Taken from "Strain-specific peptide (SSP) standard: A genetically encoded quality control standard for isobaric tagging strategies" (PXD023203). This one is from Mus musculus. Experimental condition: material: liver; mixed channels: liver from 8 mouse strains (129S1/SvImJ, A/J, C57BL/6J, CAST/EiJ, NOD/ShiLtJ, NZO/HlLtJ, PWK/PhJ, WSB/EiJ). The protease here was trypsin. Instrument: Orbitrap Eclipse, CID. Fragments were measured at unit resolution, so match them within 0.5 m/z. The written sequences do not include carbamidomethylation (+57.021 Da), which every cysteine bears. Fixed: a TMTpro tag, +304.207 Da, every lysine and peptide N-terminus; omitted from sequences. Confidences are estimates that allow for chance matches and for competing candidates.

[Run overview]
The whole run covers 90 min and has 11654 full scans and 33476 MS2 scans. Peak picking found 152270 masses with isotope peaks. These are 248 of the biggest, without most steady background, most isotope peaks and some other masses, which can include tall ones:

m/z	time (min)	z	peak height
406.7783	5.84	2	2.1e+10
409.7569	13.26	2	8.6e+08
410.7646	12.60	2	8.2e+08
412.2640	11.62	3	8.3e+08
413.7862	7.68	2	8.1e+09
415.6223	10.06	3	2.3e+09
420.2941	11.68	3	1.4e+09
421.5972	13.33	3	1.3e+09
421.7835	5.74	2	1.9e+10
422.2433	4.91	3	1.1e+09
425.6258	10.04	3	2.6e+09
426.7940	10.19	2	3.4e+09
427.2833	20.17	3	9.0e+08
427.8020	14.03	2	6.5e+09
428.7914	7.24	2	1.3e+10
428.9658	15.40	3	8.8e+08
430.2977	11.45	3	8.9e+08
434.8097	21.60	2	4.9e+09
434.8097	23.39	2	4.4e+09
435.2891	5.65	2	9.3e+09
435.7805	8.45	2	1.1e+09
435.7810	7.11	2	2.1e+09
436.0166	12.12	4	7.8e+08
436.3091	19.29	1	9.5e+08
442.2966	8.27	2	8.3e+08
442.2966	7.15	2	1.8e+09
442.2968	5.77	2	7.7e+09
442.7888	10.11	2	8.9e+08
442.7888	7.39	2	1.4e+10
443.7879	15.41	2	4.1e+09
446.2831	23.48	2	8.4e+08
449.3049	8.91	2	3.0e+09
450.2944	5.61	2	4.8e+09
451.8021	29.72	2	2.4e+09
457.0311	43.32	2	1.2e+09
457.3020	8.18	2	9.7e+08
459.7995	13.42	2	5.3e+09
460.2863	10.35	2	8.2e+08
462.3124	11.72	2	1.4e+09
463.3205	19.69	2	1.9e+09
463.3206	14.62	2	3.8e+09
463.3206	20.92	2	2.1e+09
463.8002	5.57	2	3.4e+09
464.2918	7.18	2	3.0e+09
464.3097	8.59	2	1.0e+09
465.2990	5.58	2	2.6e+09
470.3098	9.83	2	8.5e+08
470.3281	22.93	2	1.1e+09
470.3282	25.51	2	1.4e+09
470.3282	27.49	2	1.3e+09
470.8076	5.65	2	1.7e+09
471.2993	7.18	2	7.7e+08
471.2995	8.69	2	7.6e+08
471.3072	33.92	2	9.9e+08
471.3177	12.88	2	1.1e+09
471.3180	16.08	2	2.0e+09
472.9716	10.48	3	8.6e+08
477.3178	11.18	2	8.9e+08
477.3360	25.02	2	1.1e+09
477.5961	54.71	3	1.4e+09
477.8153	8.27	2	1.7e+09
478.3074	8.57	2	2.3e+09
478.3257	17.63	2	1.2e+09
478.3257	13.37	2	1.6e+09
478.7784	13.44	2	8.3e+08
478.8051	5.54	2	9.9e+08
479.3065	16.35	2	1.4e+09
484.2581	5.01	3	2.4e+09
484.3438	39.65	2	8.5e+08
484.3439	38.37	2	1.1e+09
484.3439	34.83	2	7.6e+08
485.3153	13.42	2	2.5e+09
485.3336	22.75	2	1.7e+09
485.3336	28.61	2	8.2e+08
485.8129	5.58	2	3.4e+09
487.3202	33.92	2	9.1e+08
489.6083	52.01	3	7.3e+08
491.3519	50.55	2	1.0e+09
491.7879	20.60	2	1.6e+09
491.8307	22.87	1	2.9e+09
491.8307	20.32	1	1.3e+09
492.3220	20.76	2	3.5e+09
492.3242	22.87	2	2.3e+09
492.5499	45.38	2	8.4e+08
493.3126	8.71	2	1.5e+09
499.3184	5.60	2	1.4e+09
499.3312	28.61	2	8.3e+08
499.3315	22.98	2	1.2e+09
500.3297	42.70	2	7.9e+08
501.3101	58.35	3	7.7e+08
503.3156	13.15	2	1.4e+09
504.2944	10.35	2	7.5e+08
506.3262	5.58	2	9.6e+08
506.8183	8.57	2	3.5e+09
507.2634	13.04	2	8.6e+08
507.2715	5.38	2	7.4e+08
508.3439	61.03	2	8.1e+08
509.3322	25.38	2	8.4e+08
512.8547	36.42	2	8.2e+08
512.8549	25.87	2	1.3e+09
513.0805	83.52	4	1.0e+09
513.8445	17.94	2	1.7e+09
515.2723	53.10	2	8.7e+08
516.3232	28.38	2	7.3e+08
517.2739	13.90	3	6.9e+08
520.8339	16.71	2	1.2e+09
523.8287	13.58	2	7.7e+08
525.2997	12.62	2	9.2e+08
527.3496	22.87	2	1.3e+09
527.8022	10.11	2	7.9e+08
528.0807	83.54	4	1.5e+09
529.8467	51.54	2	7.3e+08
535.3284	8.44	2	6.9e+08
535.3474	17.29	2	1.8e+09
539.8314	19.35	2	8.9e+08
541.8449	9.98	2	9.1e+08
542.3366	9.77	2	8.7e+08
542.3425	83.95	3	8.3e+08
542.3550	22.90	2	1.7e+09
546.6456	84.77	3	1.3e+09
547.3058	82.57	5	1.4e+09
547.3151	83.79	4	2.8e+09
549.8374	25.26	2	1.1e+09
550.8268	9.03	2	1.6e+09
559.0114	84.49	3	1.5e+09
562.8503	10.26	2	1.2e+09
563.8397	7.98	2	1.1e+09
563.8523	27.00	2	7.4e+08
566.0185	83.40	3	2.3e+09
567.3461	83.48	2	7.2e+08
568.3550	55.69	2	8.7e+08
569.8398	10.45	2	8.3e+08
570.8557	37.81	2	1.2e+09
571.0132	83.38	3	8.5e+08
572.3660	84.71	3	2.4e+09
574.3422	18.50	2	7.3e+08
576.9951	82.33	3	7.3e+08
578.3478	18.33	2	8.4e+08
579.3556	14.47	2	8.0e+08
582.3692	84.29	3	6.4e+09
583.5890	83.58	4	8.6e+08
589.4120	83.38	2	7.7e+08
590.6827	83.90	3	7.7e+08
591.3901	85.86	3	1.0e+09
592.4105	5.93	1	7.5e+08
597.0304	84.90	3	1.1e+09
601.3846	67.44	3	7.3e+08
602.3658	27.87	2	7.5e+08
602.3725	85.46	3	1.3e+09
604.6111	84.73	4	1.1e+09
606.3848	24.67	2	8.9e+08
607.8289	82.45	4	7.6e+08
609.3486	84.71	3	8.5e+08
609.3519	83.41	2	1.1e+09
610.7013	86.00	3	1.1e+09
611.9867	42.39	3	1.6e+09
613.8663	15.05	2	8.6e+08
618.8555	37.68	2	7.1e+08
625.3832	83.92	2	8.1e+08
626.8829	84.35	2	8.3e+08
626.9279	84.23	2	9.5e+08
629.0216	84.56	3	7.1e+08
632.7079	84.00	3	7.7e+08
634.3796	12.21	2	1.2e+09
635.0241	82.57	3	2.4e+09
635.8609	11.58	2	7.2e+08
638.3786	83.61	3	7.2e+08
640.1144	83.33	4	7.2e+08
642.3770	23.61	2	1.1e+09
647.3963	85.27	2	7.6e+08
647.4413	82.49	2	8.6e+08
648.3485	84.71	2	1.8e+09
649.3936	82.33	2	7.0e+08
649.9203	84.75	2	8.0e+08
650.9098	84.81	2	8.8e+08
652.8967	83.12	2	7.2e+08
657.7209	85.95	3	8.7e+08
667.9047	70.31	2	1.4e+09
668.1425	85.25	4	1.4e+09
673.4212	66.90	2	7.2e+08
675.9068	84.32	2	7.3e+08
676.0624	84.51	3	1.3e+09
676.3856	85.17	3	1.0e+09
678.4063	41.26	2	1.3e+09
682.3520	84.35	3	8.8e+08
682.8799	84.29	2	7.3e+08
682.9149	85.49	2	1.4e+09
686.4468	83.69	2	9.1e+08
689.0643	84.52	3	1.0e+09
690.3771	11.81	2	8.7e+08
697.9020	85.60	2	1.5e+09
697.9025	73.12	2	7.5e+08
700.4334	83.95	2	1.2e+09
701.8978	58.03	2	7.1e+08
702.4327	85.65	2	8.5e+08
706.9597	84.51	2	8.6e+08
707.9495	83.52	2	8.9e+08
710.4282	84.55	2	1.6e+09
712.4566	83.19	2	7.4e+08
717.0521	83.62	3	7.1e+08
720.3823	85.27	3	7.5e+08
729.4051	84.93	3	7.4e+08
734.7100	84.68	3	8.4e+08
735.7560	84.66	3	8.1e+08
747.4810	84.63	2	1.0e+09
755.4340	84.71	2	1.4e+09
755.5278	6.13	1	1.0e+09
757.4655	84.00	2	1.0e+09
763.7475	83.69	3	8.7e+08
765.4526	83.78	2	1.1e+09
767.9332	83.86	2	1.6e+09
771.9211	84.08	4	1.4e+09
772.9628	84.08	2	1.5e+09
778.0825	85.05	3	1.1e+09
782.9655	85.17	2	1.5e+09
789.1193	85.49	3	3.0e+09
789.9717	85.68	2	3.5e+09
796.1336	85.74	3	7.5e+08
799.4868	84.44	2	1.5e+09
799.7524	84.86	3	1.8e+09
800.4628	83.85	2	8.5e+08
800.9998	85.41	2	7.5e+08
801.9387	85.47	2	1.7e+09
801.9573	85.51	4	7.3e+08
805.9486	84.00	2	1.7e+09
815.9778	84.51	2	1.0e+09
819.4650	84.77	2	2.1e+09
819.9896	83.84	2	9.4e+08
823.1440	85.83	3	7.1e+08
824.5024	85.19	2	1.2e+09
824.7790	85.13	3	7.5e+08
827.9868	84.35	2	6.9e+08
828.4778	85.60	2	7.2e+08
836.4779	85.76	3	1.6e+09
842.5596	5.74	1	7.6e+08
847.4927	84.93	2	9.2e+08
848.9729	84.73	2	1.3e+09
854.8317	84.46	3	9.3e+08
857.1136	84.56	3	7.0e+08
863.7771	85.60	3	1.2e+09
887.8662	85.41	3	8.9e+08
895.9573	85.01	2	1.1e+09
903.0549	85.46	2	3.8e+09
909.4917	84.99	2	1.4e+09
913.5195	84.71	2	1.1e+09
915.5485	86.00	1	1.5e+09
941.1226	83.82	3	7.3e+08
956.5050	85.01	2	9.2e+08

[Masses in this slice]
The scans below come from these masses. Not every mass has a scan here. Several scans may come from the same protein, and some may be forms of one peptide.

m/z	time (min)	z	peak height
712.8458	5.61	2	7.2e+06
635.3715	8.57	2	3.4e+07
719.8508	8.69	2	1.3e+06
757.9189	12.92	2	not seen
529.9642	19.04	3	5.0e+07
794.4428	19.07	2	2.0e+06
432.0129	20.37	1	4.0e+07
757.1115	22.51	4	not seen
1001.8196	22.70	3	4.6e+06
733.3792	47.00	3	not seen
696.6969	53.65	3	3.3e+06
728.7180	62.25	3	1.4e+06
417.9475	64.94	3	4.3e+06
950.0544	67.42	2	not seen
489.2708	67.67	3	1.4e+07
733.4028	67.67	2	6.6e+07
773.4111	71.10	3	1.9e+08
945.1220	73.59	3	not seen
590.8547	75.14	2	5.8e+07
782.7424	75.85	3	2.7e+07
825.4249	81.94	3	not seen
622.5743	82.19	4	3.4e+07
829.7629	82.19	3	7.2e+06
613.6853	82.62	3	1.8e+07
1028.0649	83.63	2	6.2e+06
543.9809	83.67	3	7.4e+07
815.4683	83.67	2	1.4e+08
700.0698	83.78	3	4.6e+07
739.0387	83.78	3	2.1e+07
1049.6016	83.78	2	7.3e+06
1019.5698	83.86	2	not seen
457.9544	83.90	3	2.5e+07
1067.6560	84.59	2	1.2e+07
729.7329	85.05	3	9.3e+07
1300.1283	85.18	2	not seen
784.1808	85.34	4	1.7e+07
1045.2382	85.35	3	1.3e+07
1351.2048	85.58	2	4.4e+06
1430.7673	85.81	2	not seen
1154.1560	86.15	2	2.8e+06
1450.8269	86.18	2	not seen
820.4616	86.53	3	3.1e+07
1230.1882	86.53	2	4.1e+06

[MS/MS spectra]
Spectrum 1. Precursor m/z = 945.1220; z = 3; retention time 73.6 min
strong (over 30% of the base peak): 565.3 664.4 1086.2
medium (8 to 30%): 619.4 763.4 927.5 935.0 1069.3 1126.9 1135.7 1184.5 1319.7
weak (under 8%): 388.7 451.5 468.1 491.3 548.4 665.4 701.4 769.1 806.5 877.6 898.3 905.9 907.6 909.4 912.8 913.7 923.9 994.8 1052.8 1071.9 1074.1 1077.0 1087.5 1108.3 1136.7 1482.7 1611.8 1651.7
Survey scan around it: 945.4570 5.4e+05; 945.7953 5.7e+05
Interpretation: M[+15.9949]WNNIELLTSDDTGSGCLSVGSR picked at isotope +1
Chance of being right: 0.55
Other contenders: EAGICYASIAMATDYDCWK (0.10); something unlisted (0.35)
Another sequence also explains some of the peaks.
Marked peaks under the best match:
927.5: y18++ or b13++
1611.8: y16
806.5: y16++

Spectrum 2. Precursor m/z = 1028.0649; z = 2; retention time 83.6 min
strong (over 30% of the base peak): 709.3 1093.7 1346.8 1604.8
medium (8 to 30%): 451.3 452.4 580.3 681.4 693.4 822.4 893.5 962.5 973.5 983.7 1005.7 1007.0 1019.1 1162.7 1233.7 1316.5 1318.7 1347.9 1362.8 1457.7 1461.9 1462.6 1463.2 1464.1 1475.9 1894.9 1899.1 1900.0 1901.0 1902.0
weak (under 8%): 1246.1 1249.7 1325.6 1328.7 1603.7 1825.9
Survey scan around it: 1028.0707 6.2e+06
Interpretation: FQEPGVAEAELEK
Chance of being right: 0.99
Marked peaks:
1346.8: y10
709.3: b3
1604.8: b12
1093.7: y7
962.5: b6
580.3: b2 or y2
1475.9: y11 or b11
1162.7: b8
1362.8: b10
451.3: y1
893.5: y5
693.4: y3
1347.9: y10 M+1
1019.1: prec-H2O++
1457.7: b11-H2O or y11-H2O
822.4: y4
1233.7: b9
681.4: a3
1328.7: y10-H2O
1603.7: y12
1249.7: y9

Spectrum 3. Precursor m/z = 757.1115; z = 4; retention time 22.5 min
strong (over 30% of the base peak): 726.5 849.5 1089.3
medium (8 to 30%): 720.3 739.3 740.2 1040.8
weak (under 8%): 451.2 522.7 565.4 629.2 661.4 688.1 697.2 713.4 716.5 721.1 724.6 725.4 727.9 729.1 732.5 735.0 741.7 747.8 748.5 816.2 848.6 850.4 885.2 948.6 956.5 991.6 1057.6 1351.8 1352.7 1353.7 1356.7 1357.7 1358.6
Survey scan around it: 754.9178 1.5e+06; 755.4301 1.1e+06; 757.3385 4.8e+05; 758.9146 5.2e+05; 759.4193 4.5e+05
Interpretation: SEQAEPPAAADTHEAGDQNEAEK with a sodium ion in place of a proton (+21.982 Da) (unlocalised)
Chance of being right: 0.40
Other contenders: something unlisted (0.60)
Marked peaks:
726.5: y18+++
1089.3: y18++
849.5: b5
1040.8: y17++
720.3: b4
850.4: b5 M+1
956.5: y15++
991.6: b17++
727.9: b12-H2O++
451.2: y1

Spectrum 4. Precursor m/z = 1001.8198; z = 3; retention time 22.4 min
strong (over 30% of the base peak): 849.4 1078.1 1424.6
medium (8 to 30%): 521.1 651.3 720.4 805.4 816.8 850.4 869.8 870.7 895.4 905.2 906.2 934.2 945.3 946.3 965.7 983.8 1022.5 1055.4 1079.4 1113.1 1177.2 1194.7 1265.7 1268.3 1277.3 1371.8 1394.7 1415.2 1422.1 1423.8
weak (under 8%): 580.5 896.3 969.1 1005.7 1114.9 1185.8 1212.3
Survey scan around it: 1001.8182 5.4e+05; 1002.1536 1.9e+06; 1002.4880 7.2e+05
Interpretation: SEQAEPPAAADTHEAGDQNEAEK
Chance of being right: 0.99
Marked peaks:
1078.1: y18++
849.4: b5
1177.2: b20++
1371.8: b11
816.8: y12++
1277.3: b22++
1194.7: y8
1265.7: y9
1394.7: y10
1022.5: y6
720.4: b4
850.4: b5 M+1
1055.4: b18++
869.8: b14++
651.3: y3
805.4: b13++
945.3: y15++
934.2: b16++
1268.3: b22-H2O++
1005.7: y6-NH3
1185.8: b9
580.5: y2
1212.3: b21++

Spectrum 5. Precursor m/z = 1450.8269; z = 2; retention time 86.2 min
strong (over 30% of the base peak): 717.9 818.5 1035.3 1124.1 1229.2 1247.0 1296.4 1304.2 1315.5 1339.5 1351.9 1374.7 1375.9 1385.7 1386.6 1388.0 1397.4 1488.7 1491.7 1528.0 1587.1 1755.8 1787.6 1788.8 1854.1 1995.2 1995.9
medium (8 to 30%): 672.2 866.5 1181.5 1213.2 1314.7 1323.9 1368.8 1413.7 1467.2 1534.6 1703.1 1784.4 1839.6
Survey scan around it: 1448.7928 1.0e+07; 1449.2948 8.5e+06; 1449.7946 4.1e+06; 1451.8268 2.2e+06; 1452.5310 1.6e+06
Interpretation: QLDGVPATIDVLPEIVEAVEGK
Chance of being right: 0.60
Other contenders: something unlisted (0.40)
Marked peaks:
1374.7: y10
1375.9: y10 M+1
1035.3: y7
1587.1: y12
1181.5: b9-H2O
1413.7: b11
1314.7: b10

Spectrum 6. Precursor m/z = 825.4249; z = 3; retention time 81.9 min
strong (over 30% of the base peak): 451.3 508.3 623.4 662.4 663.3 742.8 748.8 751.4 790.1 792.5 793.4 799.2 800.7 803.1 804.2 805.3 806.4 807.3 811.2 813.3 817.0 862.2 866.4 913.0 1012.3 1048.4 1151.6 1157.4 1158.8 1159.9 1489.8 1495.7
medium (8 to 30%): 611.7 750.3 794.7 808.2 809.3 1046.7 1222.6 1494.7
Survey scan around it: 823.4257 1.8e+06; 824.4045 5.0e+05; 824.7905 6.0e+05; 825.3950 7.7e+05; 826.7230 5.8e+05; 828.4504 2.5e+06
Interpretation: EITENLM[+15.9949]ATGDLDQDGK
Chance of being right: 0.99
Marked peaks:
805.3: b12++
1151.6: y8 or b7
862.2: b13++
748.8: b11++
751.4: y4
866.4: y5
792.5: y12++
662.4: y10++ or b9++
1012.3: b16++
451.3: y1
623.4: y3
1495.7: b11
508.3: y2
1222.6: b8
611.7: b8++

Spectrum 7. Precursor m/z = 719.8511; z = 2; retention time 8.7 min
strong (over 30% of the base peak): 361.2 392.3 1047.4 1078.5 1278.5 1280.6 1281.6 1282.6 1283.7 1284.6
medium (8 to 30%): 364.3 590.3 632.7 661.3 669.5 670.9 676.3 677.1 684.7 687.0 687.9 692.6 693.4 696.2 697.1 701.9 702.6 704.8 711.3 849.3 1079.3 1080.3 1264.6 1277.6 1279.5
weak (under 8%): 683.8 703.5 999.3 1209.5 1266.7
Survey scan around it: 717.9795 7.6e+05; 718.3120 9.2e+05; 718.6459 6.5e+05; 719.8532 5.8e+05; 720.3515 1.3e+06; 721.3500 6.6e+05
Interpretation: SPTMQNDGER
Chance of being right: 0.98
Marked peaks:
1078.5: b7
1047.4: y9
361.2: y3
392.3: b1
1264.6: b9
849.3: y7
364.3: a1
590.3: y5 or b3

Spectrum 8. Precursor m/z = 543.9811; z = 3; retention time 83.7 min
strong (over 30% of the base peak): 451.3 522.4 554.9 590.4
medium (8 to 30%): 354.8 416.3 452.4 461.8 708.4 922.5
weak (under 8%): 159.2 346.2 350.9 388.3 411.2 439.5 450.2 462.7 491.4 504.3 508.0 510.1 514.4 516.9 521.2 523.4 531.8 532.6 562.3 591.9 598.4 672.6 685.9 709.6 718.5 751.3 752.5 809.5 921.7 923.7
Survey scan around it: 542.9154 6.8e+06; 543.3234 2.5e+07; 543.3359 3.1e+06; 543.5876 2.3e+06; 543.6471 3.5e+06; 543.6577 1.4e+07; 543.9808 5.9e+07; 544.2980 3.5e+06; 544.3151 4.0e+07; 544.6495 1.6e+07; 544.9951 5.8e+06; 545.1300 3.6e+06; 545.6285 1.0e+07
Interpretation: SAVSCLWAK
Chance of being right: 0.99
Marked peaks:
590.4: b8++
451.3: y1
554.9: b7++
522.4: y2
461.8: b6++
922.5: b6
708.4: y3
354.8: y3++
452.4: y1 M+1
523.4: y2 M+1
923.7: b6 M+1
809.5: b5
159.2: imm W
562.3: b3
491.4: y5++
504.3: y2-H2O

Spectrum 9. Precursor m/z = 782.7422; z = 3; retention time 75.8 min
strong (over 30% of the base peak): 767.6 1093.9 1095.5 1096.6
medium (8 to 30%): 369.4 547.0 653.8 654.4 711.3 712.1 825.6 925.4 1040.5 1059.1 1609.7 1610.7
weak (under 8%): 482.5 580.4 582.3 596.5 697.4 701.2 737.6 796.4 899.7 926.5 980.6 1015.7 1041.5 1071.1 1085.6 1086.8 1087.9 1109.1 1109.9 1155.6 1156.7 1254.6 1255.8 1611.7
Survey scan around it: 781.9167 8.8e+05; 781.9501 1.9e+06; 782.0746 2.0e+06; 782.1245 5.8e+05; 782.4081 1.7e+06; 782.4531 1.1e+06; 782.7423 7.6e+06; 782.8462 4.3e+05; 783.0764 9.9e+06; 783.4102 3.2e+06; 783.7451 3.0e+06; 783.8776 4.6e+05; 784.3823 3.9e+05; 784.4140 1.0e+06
Interpretation: KPEEVDDEVFYS[+27.9949]PR
Chance of being right: 0.85
Other contenders: something unlisted (0.15)
Marked peaks:
369.4: b1++
1610.7: y13 M+1
711.3: b7++
1609.7: y13
653.8: b6++
925.4: y7
547.0: b4++
825.6: b9++
1040.5: y8
926.5: y7 M+1
482.5: b3++
1041.5: y8 M+1
1086.8: b13++
596.5: b5++
737.6: b1
1155.6: y9
697.4: y5
1156.7: y9 M+1
1254.6: y10
1255.8: y10 M+1
796.4: y6
980.6: b11++

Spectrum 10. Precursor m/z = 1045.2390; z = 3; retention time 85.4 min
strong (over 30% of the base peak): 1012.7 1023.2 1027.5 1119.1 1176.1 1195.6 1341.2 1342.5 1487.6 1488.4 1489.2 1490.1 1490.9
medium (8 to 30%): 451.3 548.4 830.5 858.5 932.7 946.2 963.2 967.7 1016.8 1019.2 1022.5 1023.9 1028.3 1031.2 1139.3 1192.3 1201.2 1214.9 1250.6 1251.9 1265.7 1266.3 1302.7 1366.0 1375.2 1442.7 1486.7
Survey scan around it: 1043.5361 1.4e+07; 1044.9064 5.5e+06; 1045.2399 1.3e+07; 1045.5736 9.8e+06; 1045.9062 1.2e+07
Interpretation: GGNVLITDTWISMGQEDEKK
Chance of being right: 0.90
Marked peaks:
1342.5: b19++
1012.7: y3
1195.6: y15++
451.3: y1
830.5: y9++ or a6
858.5: b6
1251.9: y16++

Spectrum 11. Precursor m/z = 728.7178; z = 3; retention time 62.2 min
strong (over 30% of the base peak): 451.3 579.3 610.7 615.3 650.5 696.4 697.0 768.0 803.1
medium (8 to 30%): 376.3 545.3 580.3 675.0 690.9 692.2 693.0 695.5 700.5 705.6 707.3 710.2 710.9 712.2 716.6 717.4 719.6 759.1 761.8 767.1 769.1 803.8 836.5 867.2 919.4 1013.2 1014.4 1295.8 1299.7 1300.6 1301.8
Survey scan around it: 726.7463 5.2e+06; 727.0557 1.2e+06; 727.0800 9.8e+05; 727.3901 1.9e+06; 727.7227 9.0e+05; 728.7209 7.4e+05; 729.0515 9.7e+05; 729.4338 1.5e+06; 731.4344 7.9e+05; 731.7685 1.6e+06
Interpretation: QVGQEN[+0.9840]QMQWAQK
Chance of being right: 0.55
Other contenders: QVGQENQ[+0.9840]MQWAQK (0.30); something unlisted (0.15)
Positional isomers that this scan does not fully resolve.
Marked peaks under the best match:
768.0: b10++
451.3: y1
803.1: b11++
650.5: y3
579.3: y2
610.7: b8++
675.0: b9++
700.5: b4-NH3
545.3: b7++
580.3: y2 M+1
836.5: y4
717.4: b4
759.1: b10-H2O++

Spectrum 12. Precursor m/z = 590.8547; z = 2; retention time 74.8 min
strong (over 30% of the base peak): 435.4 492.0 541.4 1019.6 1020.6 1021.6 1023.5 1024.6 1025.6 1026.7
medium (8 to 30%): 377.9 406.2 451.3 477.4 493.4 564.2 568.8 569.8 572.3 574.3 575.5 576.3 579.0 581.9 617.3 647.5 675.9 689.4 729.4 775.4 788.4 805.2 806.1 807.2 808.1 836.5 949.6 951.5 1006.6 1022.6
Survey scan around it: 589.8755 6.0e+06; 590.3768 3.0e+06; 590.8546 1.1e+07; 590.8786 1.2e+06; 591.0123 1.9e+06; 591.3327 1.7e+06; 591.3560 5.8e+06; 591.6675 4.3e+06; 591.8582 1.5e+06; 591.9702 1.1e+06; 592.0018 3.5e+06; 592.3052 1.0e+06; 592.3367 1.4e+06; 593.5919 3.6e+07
Interpretation: TSVPFLGR
Chance of being right: 0.99
Marked peaks:
949.6: b6
689.4: b4
581.9: prec-H2O++
493.4: b2
836.5: b5
574.3: b3-H2O
775.4: y7
1006.6: b7
572.3: y5-NH3
406.2: b1

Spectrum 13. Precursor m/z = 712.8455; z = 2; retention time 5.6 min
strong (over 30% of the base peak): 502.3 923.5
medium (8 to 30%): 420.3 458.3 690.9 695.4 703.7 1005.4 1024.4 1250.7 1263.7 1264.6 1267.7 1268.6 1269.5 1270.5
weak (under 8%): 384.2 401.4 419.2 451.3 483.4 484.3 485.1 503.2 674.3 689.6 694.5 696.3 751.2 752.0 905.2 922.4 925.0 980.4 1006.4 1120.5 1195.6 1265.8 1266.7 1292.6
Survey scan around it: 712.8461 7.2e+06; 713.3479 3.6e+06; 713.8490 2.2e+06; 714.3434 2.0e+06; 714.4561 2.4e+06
Interpretation: DTTEGDTPER
Chance of being right: 0.99
Marked peaks:
923.5: b6
502.3: y4
1005.4: y9
1250.7: b9
1024.4: b7
703.7: prec-H2O++
420.3: b1
674.3: y6
503.2: y4 M+1
751.2: b4
401.4: y3
484.3: y4-H2O
384.2: y3-NH3

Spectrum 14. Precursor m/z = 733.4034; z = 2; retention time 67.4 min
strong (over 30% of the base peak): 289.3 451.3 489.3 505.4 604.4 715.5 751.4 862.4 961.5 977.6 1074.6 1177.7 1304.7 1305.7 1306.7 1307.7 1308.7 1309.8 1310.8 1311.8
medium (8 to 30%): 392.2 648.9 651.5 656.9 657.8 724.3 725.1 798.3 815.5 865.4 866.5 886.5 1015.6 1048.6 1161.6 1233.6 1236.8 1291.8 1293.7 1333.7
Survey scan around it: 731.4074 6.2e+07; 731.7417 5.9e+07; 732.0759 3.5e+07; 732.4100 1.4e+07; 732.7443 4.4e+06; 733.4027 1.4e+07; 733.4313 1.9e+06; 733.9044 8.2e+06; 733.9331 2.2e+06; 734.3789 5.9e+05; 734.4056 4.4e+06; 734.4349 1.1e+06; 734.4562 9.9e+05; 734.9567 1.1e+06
Interpretation: SLVFPEAENR
Chance of being right: 0.99
Marked peaks:
604.4: b3
751.4: b4
1177.7: b8
977.6: b6
715.5: y6
489.3: y4
862.4: y7
961.5: y8
289.3: y2
505.4: b2
1074.6: y9
392.2: b1
1291.8: b9
1048.6: b7
724.3: prec-H2O++

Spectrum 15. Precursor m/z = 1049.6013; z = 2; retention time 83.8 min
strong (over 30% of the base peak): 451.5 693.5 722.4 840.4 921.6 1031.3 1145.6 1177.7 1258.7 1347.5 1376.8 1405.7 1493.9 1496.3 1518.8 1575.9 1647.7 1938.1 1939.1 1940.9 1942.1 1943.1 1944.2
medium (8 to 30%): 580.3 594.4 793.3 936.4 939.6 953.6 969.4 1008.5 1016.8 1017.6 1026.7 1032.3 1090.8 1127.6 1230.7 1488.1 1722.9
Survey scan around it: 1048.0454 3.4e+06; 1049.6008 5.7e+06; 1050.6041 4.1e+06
Interpretation: AFAQAQSHIFIEK
Chance of being right: 0.99
Marked peaks:
840.4: y4
1258.7: b9
1405.7: b10
1518.8: b11
1177.7: y7
1145.6: b8
1376.8: y9
1575.9: y11
451.5: y1
921.6: b6
722.4: b4
693.5: y3
953.6: y5
594.4: b3
1008.5: b7
1230.7: a9
1722.9: y12
793.3: b5
580.3: y2
1127.6: b8-H2O
1090.8: y6

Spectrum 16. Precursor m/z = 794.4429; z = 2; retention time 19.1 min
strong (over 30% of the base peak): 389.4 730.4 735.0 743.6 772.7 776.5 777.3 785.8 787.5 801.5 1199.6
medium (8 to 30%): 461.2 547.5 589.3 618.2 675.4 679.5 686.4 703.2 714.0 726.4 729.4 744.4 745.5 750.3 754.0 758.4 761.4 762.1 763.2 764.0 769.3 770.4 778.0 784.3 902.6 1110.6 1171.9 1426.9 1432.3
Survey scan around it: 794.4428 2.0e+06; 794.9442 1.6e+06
Interpretation: RQPDTPAELRT
Chance of being right: 0.99
Marked peaks:
1199.6: b8
801.5: b4
735.0: b10++
787.5: y7
389.4: y3
785.8: prec-H2O++
686.4: y6 or b3
461.2: b1
770.4: y7-NH3
589.3: y5 or b2
1110.6: y10-NH3
902.6: b5 or y8

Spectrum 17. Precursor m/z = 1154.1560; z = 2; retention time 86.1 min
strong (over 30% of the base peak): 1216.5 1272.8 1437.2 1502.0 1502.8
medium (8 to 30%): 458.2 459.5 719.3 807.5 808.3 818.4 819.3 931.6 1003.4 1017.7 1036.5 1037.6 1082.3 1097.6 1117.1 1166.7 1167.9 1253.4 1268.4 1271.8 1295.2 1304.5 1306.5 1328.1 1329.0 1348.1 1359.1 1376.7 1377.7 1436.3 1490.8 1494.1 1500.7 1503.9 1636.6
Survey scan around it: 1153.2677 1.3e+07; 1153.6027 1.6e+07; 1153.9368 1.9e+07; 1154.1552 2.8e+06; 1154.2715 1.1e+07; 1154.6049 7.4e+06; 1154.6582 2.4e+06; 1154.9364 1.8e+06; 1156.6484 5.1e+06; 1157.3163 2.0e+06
Interpretation: VAAFDLDGVLALPSIAGAFR
Chance of being right: 0.60
Other contenders: something unlisted (0.40)
Marked peaks:
1036.5: b7
1271.8: y13
818.4: y8
1037.6: b7 M+1
1376.7: b11
931.6: y9
1377.7: b11 M+1
1097.6: y11-H2O

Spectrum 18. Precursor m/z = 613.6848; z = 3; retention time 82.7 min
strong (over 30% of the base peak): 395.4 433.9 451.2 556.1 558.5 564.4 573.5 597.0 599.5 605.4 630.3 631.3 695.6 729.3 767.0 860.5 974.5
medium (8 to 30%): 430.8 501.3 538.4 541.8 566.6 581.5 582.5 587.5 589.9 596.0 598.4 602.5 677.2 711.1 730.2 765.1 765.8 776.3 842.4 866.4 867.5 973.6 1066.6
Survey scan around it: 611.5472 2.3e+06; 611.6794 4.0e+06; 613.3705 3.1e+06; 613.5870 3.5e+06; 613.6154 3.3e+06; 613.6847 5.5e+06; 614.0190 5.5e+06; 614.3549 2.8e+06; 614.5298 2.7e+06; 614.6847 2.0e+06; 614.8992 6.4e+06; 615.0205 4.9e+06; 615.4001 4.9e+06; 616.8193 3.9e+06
Interpretation: NQELALHVGVELGR
Chance of being right: 0.99
Marked peaks:
630.3: y6
556.1: b7++
605.4: b8++
631.3: y6 M+1
573.5: y5
729.3: y7
433.9: y8++
860.5: b5
582.5: y11++
866.4: y8
973.6: b6
842.4: b5-H2O
711.1: y13++

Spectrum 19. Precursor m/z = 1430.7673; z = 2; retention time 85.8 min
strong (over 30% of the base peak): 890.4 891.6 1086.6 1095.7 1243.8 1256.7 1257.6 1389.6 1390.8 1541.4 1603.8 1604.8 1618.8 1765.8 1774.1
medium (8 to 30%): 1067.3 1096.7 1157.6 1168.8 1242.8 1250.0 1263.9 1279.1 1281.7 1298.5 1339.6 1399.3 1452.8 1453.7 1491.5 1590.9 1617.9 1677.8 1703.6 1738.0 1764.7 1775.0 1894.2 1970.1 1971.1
Interpretation: GPGMENPVAVTIFFGANDSSLK picked at isotope +1
Chance of being right: 0.90
Marked peaks:
1256.7: b10
1389.6: y10
890.4: b6
1774.1: y14
1086.6: b8
1257.6: b10 M+1
1603.8: y12
1095.7: y8
1242.8: y9
1452.8: b12-H2O
1157.6: b9
1453.7: b12-H2O M+1
1970.1: y16
1096.7: y8 M+1
1250.0: y21++
1775.0: y14 M+1
1617.9: b13
1971.1: y16 M+1

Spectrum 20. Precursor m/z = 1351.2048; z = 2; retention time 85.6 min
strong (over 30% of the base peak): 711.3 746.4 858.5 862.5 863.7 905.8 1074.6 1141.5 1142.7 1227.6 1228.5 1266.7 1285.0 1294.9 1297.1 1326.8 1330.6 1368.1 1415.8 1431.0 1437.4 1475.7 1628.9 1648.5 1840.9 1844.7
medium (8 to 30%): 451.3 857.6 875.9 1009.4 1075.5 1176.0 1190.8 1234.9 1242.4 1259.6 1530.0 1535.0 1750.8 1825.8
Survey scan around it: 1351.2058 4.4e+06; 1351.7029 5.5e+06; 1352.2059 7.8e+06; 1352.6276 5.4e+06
Interpretation: GGNVLITDTWISMGQEDEK
Chance of being right: 0.90
Marked peaks:
1074.6: b8
1227.6: y8
858.5: b6
1825.8: y13-H2O
1075.5: b8 M+1
1009.4: y6
451.3: y1

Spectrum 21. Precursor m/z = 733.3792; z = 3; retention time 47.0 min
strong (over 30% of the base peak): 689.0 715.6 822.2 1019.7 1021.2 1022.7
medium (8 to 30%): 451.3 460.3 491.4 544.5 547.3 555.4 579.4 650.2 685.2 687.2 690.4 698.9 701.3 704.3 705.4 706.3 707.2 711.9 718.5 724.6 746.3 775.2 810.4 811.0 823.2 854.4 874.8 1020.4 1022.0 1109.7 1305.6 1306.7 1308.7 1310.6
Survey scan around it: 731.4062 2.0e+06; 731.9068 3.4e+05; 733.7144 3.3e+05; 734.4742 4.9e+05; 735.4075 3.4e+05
Interpretation: none found

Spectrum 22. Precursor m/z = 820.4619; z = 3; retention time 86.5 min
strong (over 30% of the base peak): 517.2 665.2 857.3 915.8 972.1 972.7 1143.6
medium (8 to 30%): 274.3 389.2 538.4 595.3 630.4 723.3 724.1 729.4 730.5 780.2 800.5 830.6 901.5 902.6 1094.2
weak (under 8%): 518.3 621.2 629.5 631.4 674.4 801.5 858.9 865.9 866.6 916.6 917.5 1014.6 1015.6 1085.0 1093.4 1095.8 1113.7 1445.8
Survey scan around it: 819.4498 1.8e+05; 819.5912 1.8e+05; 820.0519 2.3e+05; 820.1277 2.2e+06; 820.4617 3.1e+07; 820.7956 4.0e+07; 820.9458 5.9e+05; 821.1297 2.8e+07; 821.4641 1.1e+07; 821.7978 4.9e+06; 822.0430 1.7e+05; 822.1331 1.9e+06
Interpretation: NTTPDELLSAVLTAVLQDVR
Chance of being right: 0.99
Marked peaks:
857.3: b14-H2O++
915.8: b15++
665.2: b10-H2O++
1143.6: b19++
517.2: y4
972.1: b16++
780.2: b12++
729.4: y6
723.3: b11++
800.5: y7
630.4: y5
901.5: y8
389.2: y3
830.6: b13++
730.5: y6 M+1
274.3: y2
538.4: b7++
902.6: y8 M+1
801.5: y7 M+1
631.4: y5 M+1
518.3: y4 M+1
1014.6: y9
1445.8: b11
1113.7: y10
1093.4: b18++
865.9: b14++
621.2: b3

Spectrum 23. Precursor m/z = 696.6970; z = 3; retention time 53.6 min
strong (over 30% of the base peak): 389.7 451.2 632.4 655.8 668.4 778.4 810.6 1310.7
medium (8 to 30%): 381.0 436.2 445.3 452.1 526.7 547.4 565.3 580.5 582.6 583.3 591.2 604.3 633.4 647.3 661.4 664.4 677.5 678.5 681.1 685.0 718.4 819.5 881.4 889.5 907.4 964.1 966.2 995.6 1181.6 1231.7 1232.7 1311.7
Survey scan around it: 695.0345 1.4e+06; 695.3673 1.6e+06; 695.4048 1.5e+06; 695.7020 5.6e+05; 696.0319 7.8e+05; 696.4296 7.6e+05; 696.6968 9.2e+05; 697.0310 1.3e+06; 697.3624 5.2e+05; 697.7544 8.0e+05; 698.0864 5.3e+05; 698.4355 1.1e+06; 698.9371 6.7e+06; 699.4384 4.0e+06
Interpretation: DINAYNGET[+27.9949]PTEK
Chance of being right: 0.90
Marked peaks:
451.2: y1
389.7: y4++
778.4: y4
655.8: b9++
810.6: b12-H2O++
1310.7: b9
819.5: b12++
664.4: y3-NH3
647.3: b3
591.2: b8++
881.4: b5
995.6: b6
907.4: y5
1181.6: b8
580.5: y2
889.5: y5-H2O
604.3: y8++
452.1: y1 M+1
526.7: b7++
1311.7: b9 M+1
547.4: y7++
718.4: b4

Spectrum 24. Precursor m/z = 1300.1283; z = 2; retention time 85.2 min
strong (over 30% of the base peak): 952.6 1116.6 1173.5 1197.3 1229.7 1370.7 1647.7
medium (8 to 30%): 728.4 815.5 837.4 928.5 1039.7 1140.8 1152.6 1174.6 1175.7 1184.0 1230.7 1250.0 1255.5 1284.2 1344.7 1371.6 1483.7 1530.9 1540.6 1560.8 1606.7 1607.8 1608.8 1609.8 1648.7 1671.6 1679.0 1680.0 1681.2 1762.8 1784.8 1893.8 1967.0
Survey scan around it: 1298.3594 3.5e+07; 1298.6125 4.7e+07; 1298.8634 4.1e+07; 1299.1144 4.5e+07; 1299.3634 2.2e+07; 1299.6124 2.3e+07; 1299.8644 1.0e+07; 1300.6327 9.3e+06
Interpretation: CQLMDSSEDLGMLSIQGPASR
Chance of being right: 0.99
Marked peaks:
1647.7: y16
1229.7: y12
952.6: b5
1370.7: b9
1116.6: y11
1483.7: b10
1784.8: b13
815.5: y8
1762.8: y17
1255.5: b8
1893.8: y18
1039.7: b6
1648.7: y16 M+1
1671.6: b12
1540.6: b11
1230.7: y12 M+1
1344.7: y13
928.5: y9
1967.0: b15-H2O
837.4: b4
1560.8: y15
1371.6: b9 M+1
728.4: y7

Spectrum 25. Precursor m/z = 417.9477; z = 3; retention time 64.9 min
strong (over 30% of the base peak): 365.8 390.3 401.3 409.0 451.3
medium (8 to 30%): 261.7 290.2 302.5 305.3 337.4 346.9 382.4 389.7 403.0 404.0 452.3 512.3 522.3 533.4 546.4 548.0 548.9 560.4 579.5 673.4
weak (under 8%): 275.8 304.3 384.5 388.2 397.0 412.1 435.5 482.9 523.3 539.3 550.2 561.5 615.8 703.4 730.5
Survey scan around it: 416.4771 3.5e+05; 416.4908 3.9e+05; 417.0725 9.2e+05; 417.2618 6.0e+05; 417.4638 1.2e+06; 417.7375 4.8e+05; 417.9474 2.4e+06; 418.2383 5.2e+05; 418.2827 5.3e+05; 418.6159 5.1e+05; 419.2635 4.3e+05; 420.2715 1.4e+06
Interpretation: ALALGAK
Chance of being right: 0.50
Other contenders: ALAIGAK (0.50)
The sequence fits with Ile and with Leu.
Marked peaks under the best match:
401.3: b6++
365.8: b5++
451.3: y1
382.4: y5++
337.4: b4++
560.4: b3
290.2: y3++
579.5: y3
522.3: y2
673.4: b4
346.9: y4++
452.3: y1 M+1
261.7: y2++
730.5: b5
523.3: y2 M+1
561.5: b3 M+1

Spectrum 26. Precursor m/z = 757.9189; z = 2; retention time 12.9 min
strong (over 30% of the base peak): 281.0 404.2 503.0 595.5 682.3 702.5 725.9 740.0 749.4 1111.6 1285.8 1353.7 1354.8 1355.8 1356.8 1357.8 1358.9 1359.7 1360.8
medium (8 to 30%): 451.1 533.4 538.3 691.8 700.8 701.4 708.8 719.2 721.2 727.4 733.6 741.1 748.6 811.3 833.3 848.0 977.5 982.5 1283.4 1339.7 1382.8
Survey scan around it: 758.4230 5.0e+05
Interpretation: VENGESGSK
Chance of being right: 0.99
Marked peaks:
1111.6: y8
682.3: y4
404.2: b1
595.5: y3
982.5: y7
977.5: b7
451.1: y1
833.3: b5
533.4: b2
538.3: y2
811.3: y5

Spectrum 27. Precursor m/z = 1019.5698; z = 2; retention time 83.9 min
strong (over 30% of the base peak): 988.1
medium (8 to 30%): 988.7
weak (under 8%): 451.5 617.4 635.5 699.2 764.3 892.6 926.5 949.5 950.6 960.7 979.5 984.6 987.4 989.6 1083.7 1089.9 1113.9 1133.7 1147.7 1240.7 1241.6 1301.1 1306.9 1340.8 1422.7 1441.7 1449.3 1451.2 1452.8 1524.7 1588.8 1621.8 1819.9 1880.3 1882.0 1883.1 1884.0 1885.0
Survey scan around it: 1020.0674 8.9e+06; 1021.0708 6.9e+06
Interpretation: LQAFQGYQVTM[+15.9949]K
Chance of being right: 0.90
Marked peaks:
892.6: b5
451.5: y1
1240.7: b8
617.4: b3
1422.7: b10-H2O
926.5: y5
949.5: b6

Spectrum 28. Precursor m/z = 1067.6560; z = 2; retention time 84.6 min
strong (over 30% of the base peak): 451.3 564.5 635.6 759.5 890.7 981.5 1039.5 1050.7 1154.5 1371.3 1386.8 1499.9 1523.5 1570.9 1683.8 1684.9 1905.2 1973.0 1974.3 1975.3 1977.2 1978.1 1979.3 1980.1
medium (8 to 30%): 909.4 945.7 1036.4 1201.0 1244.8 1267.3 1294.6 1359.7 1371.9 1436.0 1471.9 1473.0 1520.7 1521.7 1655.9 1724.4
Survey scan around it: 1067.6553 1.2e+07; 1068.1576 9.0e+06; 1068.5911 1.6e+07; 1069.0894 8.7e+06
Interpretation: SINRPMLQAAIALK
Chance of being right: 0.90
Marked peaks:
1499.9: b11
1683.8: b13
1570.9: b12
564.5: y2
451.3: y1
1684.9: b13 M+1
635.6: y3
1386.8: b10
890.7: y6
1471.9: a11
1655.9: a13
1359.7: y10
1244.8: b8

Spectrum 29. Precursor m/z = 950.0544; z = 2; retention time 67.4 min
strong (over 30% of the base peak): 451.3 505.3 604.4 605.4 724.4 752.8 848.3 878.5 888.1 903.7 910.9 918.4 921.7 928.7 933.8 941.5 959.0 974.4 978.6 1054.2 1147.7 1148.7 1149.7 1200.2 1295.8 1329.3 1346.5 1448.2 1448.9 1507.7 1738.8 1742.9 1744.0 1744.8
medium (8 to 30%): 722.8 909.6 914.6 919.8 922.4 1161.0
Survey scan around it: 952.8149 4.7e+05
Interpretation: SLVFPEAENRK picked at isotope +1
Chance of being right: 0.98
Marked peaks:
1147.7: y7
921.7: y5
604.4: b3
1148.7: y7 M+1
451.3: y1
505.3: b2

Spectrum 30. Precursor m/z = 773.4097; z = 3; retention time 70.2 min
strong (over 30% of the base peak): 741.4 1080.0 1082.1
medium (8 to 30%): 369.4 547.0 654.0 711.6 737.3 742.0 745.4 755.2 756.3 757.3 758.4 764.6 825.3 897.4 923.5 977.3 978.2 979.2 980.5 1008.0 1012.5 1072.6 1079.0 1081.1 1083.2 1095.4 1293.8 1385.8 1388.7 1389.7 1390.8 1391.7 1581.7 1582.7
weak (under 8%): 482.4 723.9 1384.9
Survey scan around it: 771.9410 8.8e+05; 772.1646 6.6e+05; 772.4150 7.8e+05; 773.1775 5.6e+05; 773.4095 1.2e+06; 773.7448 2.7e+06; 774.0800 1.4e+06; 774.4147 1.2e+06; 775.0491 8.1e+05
Against scan 9, this peptide measures about 28.00 Da lighter. Recurring here: scan 9's b1, b1++, b3++, b4++, b6++, b7++, b9++ and b11++. Shifted by that mass, divided by the ion's charge: that scan's b13++ to 1072.6, y7 to 897.4, y8 to 1012.5, y13 to 1581.7.
Interpretation: KPEEVDDEVFYSPR
Chance of being right: 0.99
Marked peaks:
1581.7: y13
654.0: b6++
897.4: y7
711.6: b7++
1012.5: y8
369.4: b1++
825.3: b9++
1582.7: y13 M+1
1072.6: b13++
737.3: b1
980.5: b11++
547.0: b4++
482.4: b3++

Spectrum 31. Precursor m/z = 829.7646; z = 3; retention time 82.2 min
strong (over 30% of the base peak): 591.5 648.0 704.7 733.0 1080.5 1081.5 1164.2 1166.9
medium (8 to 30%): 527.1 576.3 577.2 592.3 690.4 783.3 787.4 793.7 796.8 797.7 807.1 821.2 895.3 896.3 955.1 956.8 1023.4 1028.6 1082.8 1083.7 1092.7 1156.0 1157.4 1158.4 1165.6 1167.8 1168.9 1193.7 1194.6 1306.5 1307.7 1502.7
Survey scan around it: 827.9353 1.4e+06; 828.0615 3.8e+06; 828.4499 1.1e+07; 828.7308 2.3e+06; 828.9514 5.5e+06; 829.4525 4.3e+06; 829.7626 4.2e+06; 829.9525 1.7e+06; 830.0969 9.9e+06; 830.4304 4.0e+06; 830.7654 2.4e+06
Interpretation: RDPLHEELLGQGCVFQER
Chance of being right: 0.99
Marked peaks:
648.0: b8++
1080.5: y9
704.7: b9++
733.0: b10++
1081.5: y9 M+1
591.5: b7++
576.3: b2
895.3: y7
1193.7: y10
956.8: y16++
1157.4: b17++
796.8: b11++
1023.4: y8
1092.7: b16++
1194.6: y10 M+1
783.3: y13++
527.1: b6++
1083.7: b16-H2O++
955.1: b14++
1028.6: b15++
1306.5: y11

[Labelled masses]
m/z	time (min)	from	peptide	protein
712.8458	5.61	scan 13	DTTEGDTPER	Abcb11
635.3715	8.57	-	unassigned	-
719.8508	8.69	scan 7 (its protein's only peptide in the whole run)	SPTMQNDGER	Slco1a4 (rests on one peptide)
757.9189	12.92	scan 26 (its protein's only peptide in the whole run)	VENGESGSK	Mylk (rests on one peptide)
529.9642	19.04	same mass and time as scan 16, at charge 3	RQPDTPAELRT	Gstz1
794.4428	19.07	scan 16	RQPDTPAELRT	Gstz1
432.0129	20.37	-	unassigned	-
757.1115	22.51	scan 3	SEQAEPPAAADTHEAGDQNEAEK with a sodium ion in place of a proton (+21.982 Da); the site is not settled (only a guess)	Nherf1, if the peptide is right
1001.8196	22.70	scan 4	SEQAEPPAAADTHEAGDQNEAEK	Nherf1
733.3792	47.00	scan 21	unassigned	-
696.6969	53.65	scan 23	DINAYNGET[+27.9949]PTEK	Prdx6
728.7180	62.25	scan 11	QVGQEN[+0.9840]QMQWAQK (uncertain)	Gstz1, if the peptide is right
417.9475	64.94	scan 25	ALALGAK (I or L uncertain)	Hao1 (or a close relative)
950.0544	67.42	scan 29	SLVFPEAENRK picked at isotope +1	Otc
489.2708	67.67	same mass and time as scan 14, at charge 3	SLVFPEAENR	Otc
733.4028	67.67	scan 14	SLVFPEAENR	Otc
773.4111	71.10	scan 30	KPEEVDDEVFYSPR	Otc
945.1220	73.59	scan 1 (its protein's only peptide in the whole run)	M[+15.9949]WNNIELLTSDDTGSGCLSVGSR picked at isotope +1 (uncertain)	Kntc1, if the peptide is right (rests on one peptide)
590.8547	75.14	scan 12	TSVPFLGR	Sardh
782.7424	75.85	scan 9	KPEEVDDEVFYS[+27.9949]PR	Otc
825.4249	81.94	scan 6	EITENLM[+15.9949]ATGDLDQDGK	Lcp1
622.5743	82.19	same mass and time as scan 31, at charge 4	RDPLHEELLGQGCVFQER	Sardh
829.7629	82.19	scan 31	RDPLHEELLGQGCVFQER	Sardh
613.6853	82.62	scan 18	NQELALHVGVELGR	Glyctk
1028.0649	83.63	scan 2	FQEPGVAEAELEK	Ephx2
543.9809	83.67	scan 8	SAVSCLWAK	Hbb-b2 (or a close relative)
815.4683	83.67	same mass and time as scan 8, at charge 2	SAVSCLWAK	Hbb-b2 (or a close relative)
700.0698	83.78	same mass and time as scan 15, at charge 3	AFAQAQSHIFIEK	Pzp
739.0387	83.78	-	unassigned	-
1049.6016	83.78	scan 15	AFAQAQSHIFIEK	Pzp
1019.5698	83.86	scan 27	LQAFQGYQVTM[+15.9949]K	Otc
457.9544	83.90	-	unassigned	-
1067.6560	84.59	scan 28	SINRPMLQAAIALK	Ephx2
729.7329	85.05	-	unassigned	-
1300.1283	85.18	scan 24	CQLMDSSEDLGMLSIQGPASR	Sardh
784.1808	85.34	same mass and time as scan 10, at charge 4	GGNVLITDTWISMGQEDEKK	Otc
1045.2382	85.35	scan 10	GGNVLITDTWISMGQEDEKK	Otc
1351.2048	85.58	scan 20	GGNVLITDTWISMGQEDEK	Otc
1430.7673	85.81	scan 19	GPGMENPVAVTIFFGANDSSLK picked at isotope +1	Iah1
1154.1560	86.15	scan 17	VAAFDLDGVLALPSIAGAFR (uncertain)	Ephx2, if the peptide is right
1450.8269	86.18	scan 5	QLDGVPATIDVLPEIVEAVEGK (uncertain)	Hao1, if the peptide is right
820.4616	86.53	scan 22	NTTPDELLSAVLTAVLQDVR	Acaa1a
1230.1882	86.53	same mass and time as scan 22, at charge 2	NTTPDELLSAVLTAVLQDVR	Acaa1a

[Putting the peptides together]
- Scans 2 and 28: 2 peptides of Bifunctional epoxide hydrolase 2 (Ephx2, P34914). These scans cover residues 100-113 and 385-397 of its 554 residues. Scan 17 may belong here too.
- Scans 9, 10, 14, 20, 27, 29 and 30: 6 peptides of Ornithine transcarbamylase, mitochondrial (Otc, P11725). These scans cover residues 256-275, 278-289 and 307-331 of its 354 residues.
- Scans 12, 24 and 31: 3 peptides of Sarcosine dehydrogenase, mitochondrial (Sardh, Q99LB7). These scans cover residues 486-503, 672-692 and 804-811 of its 919 residues.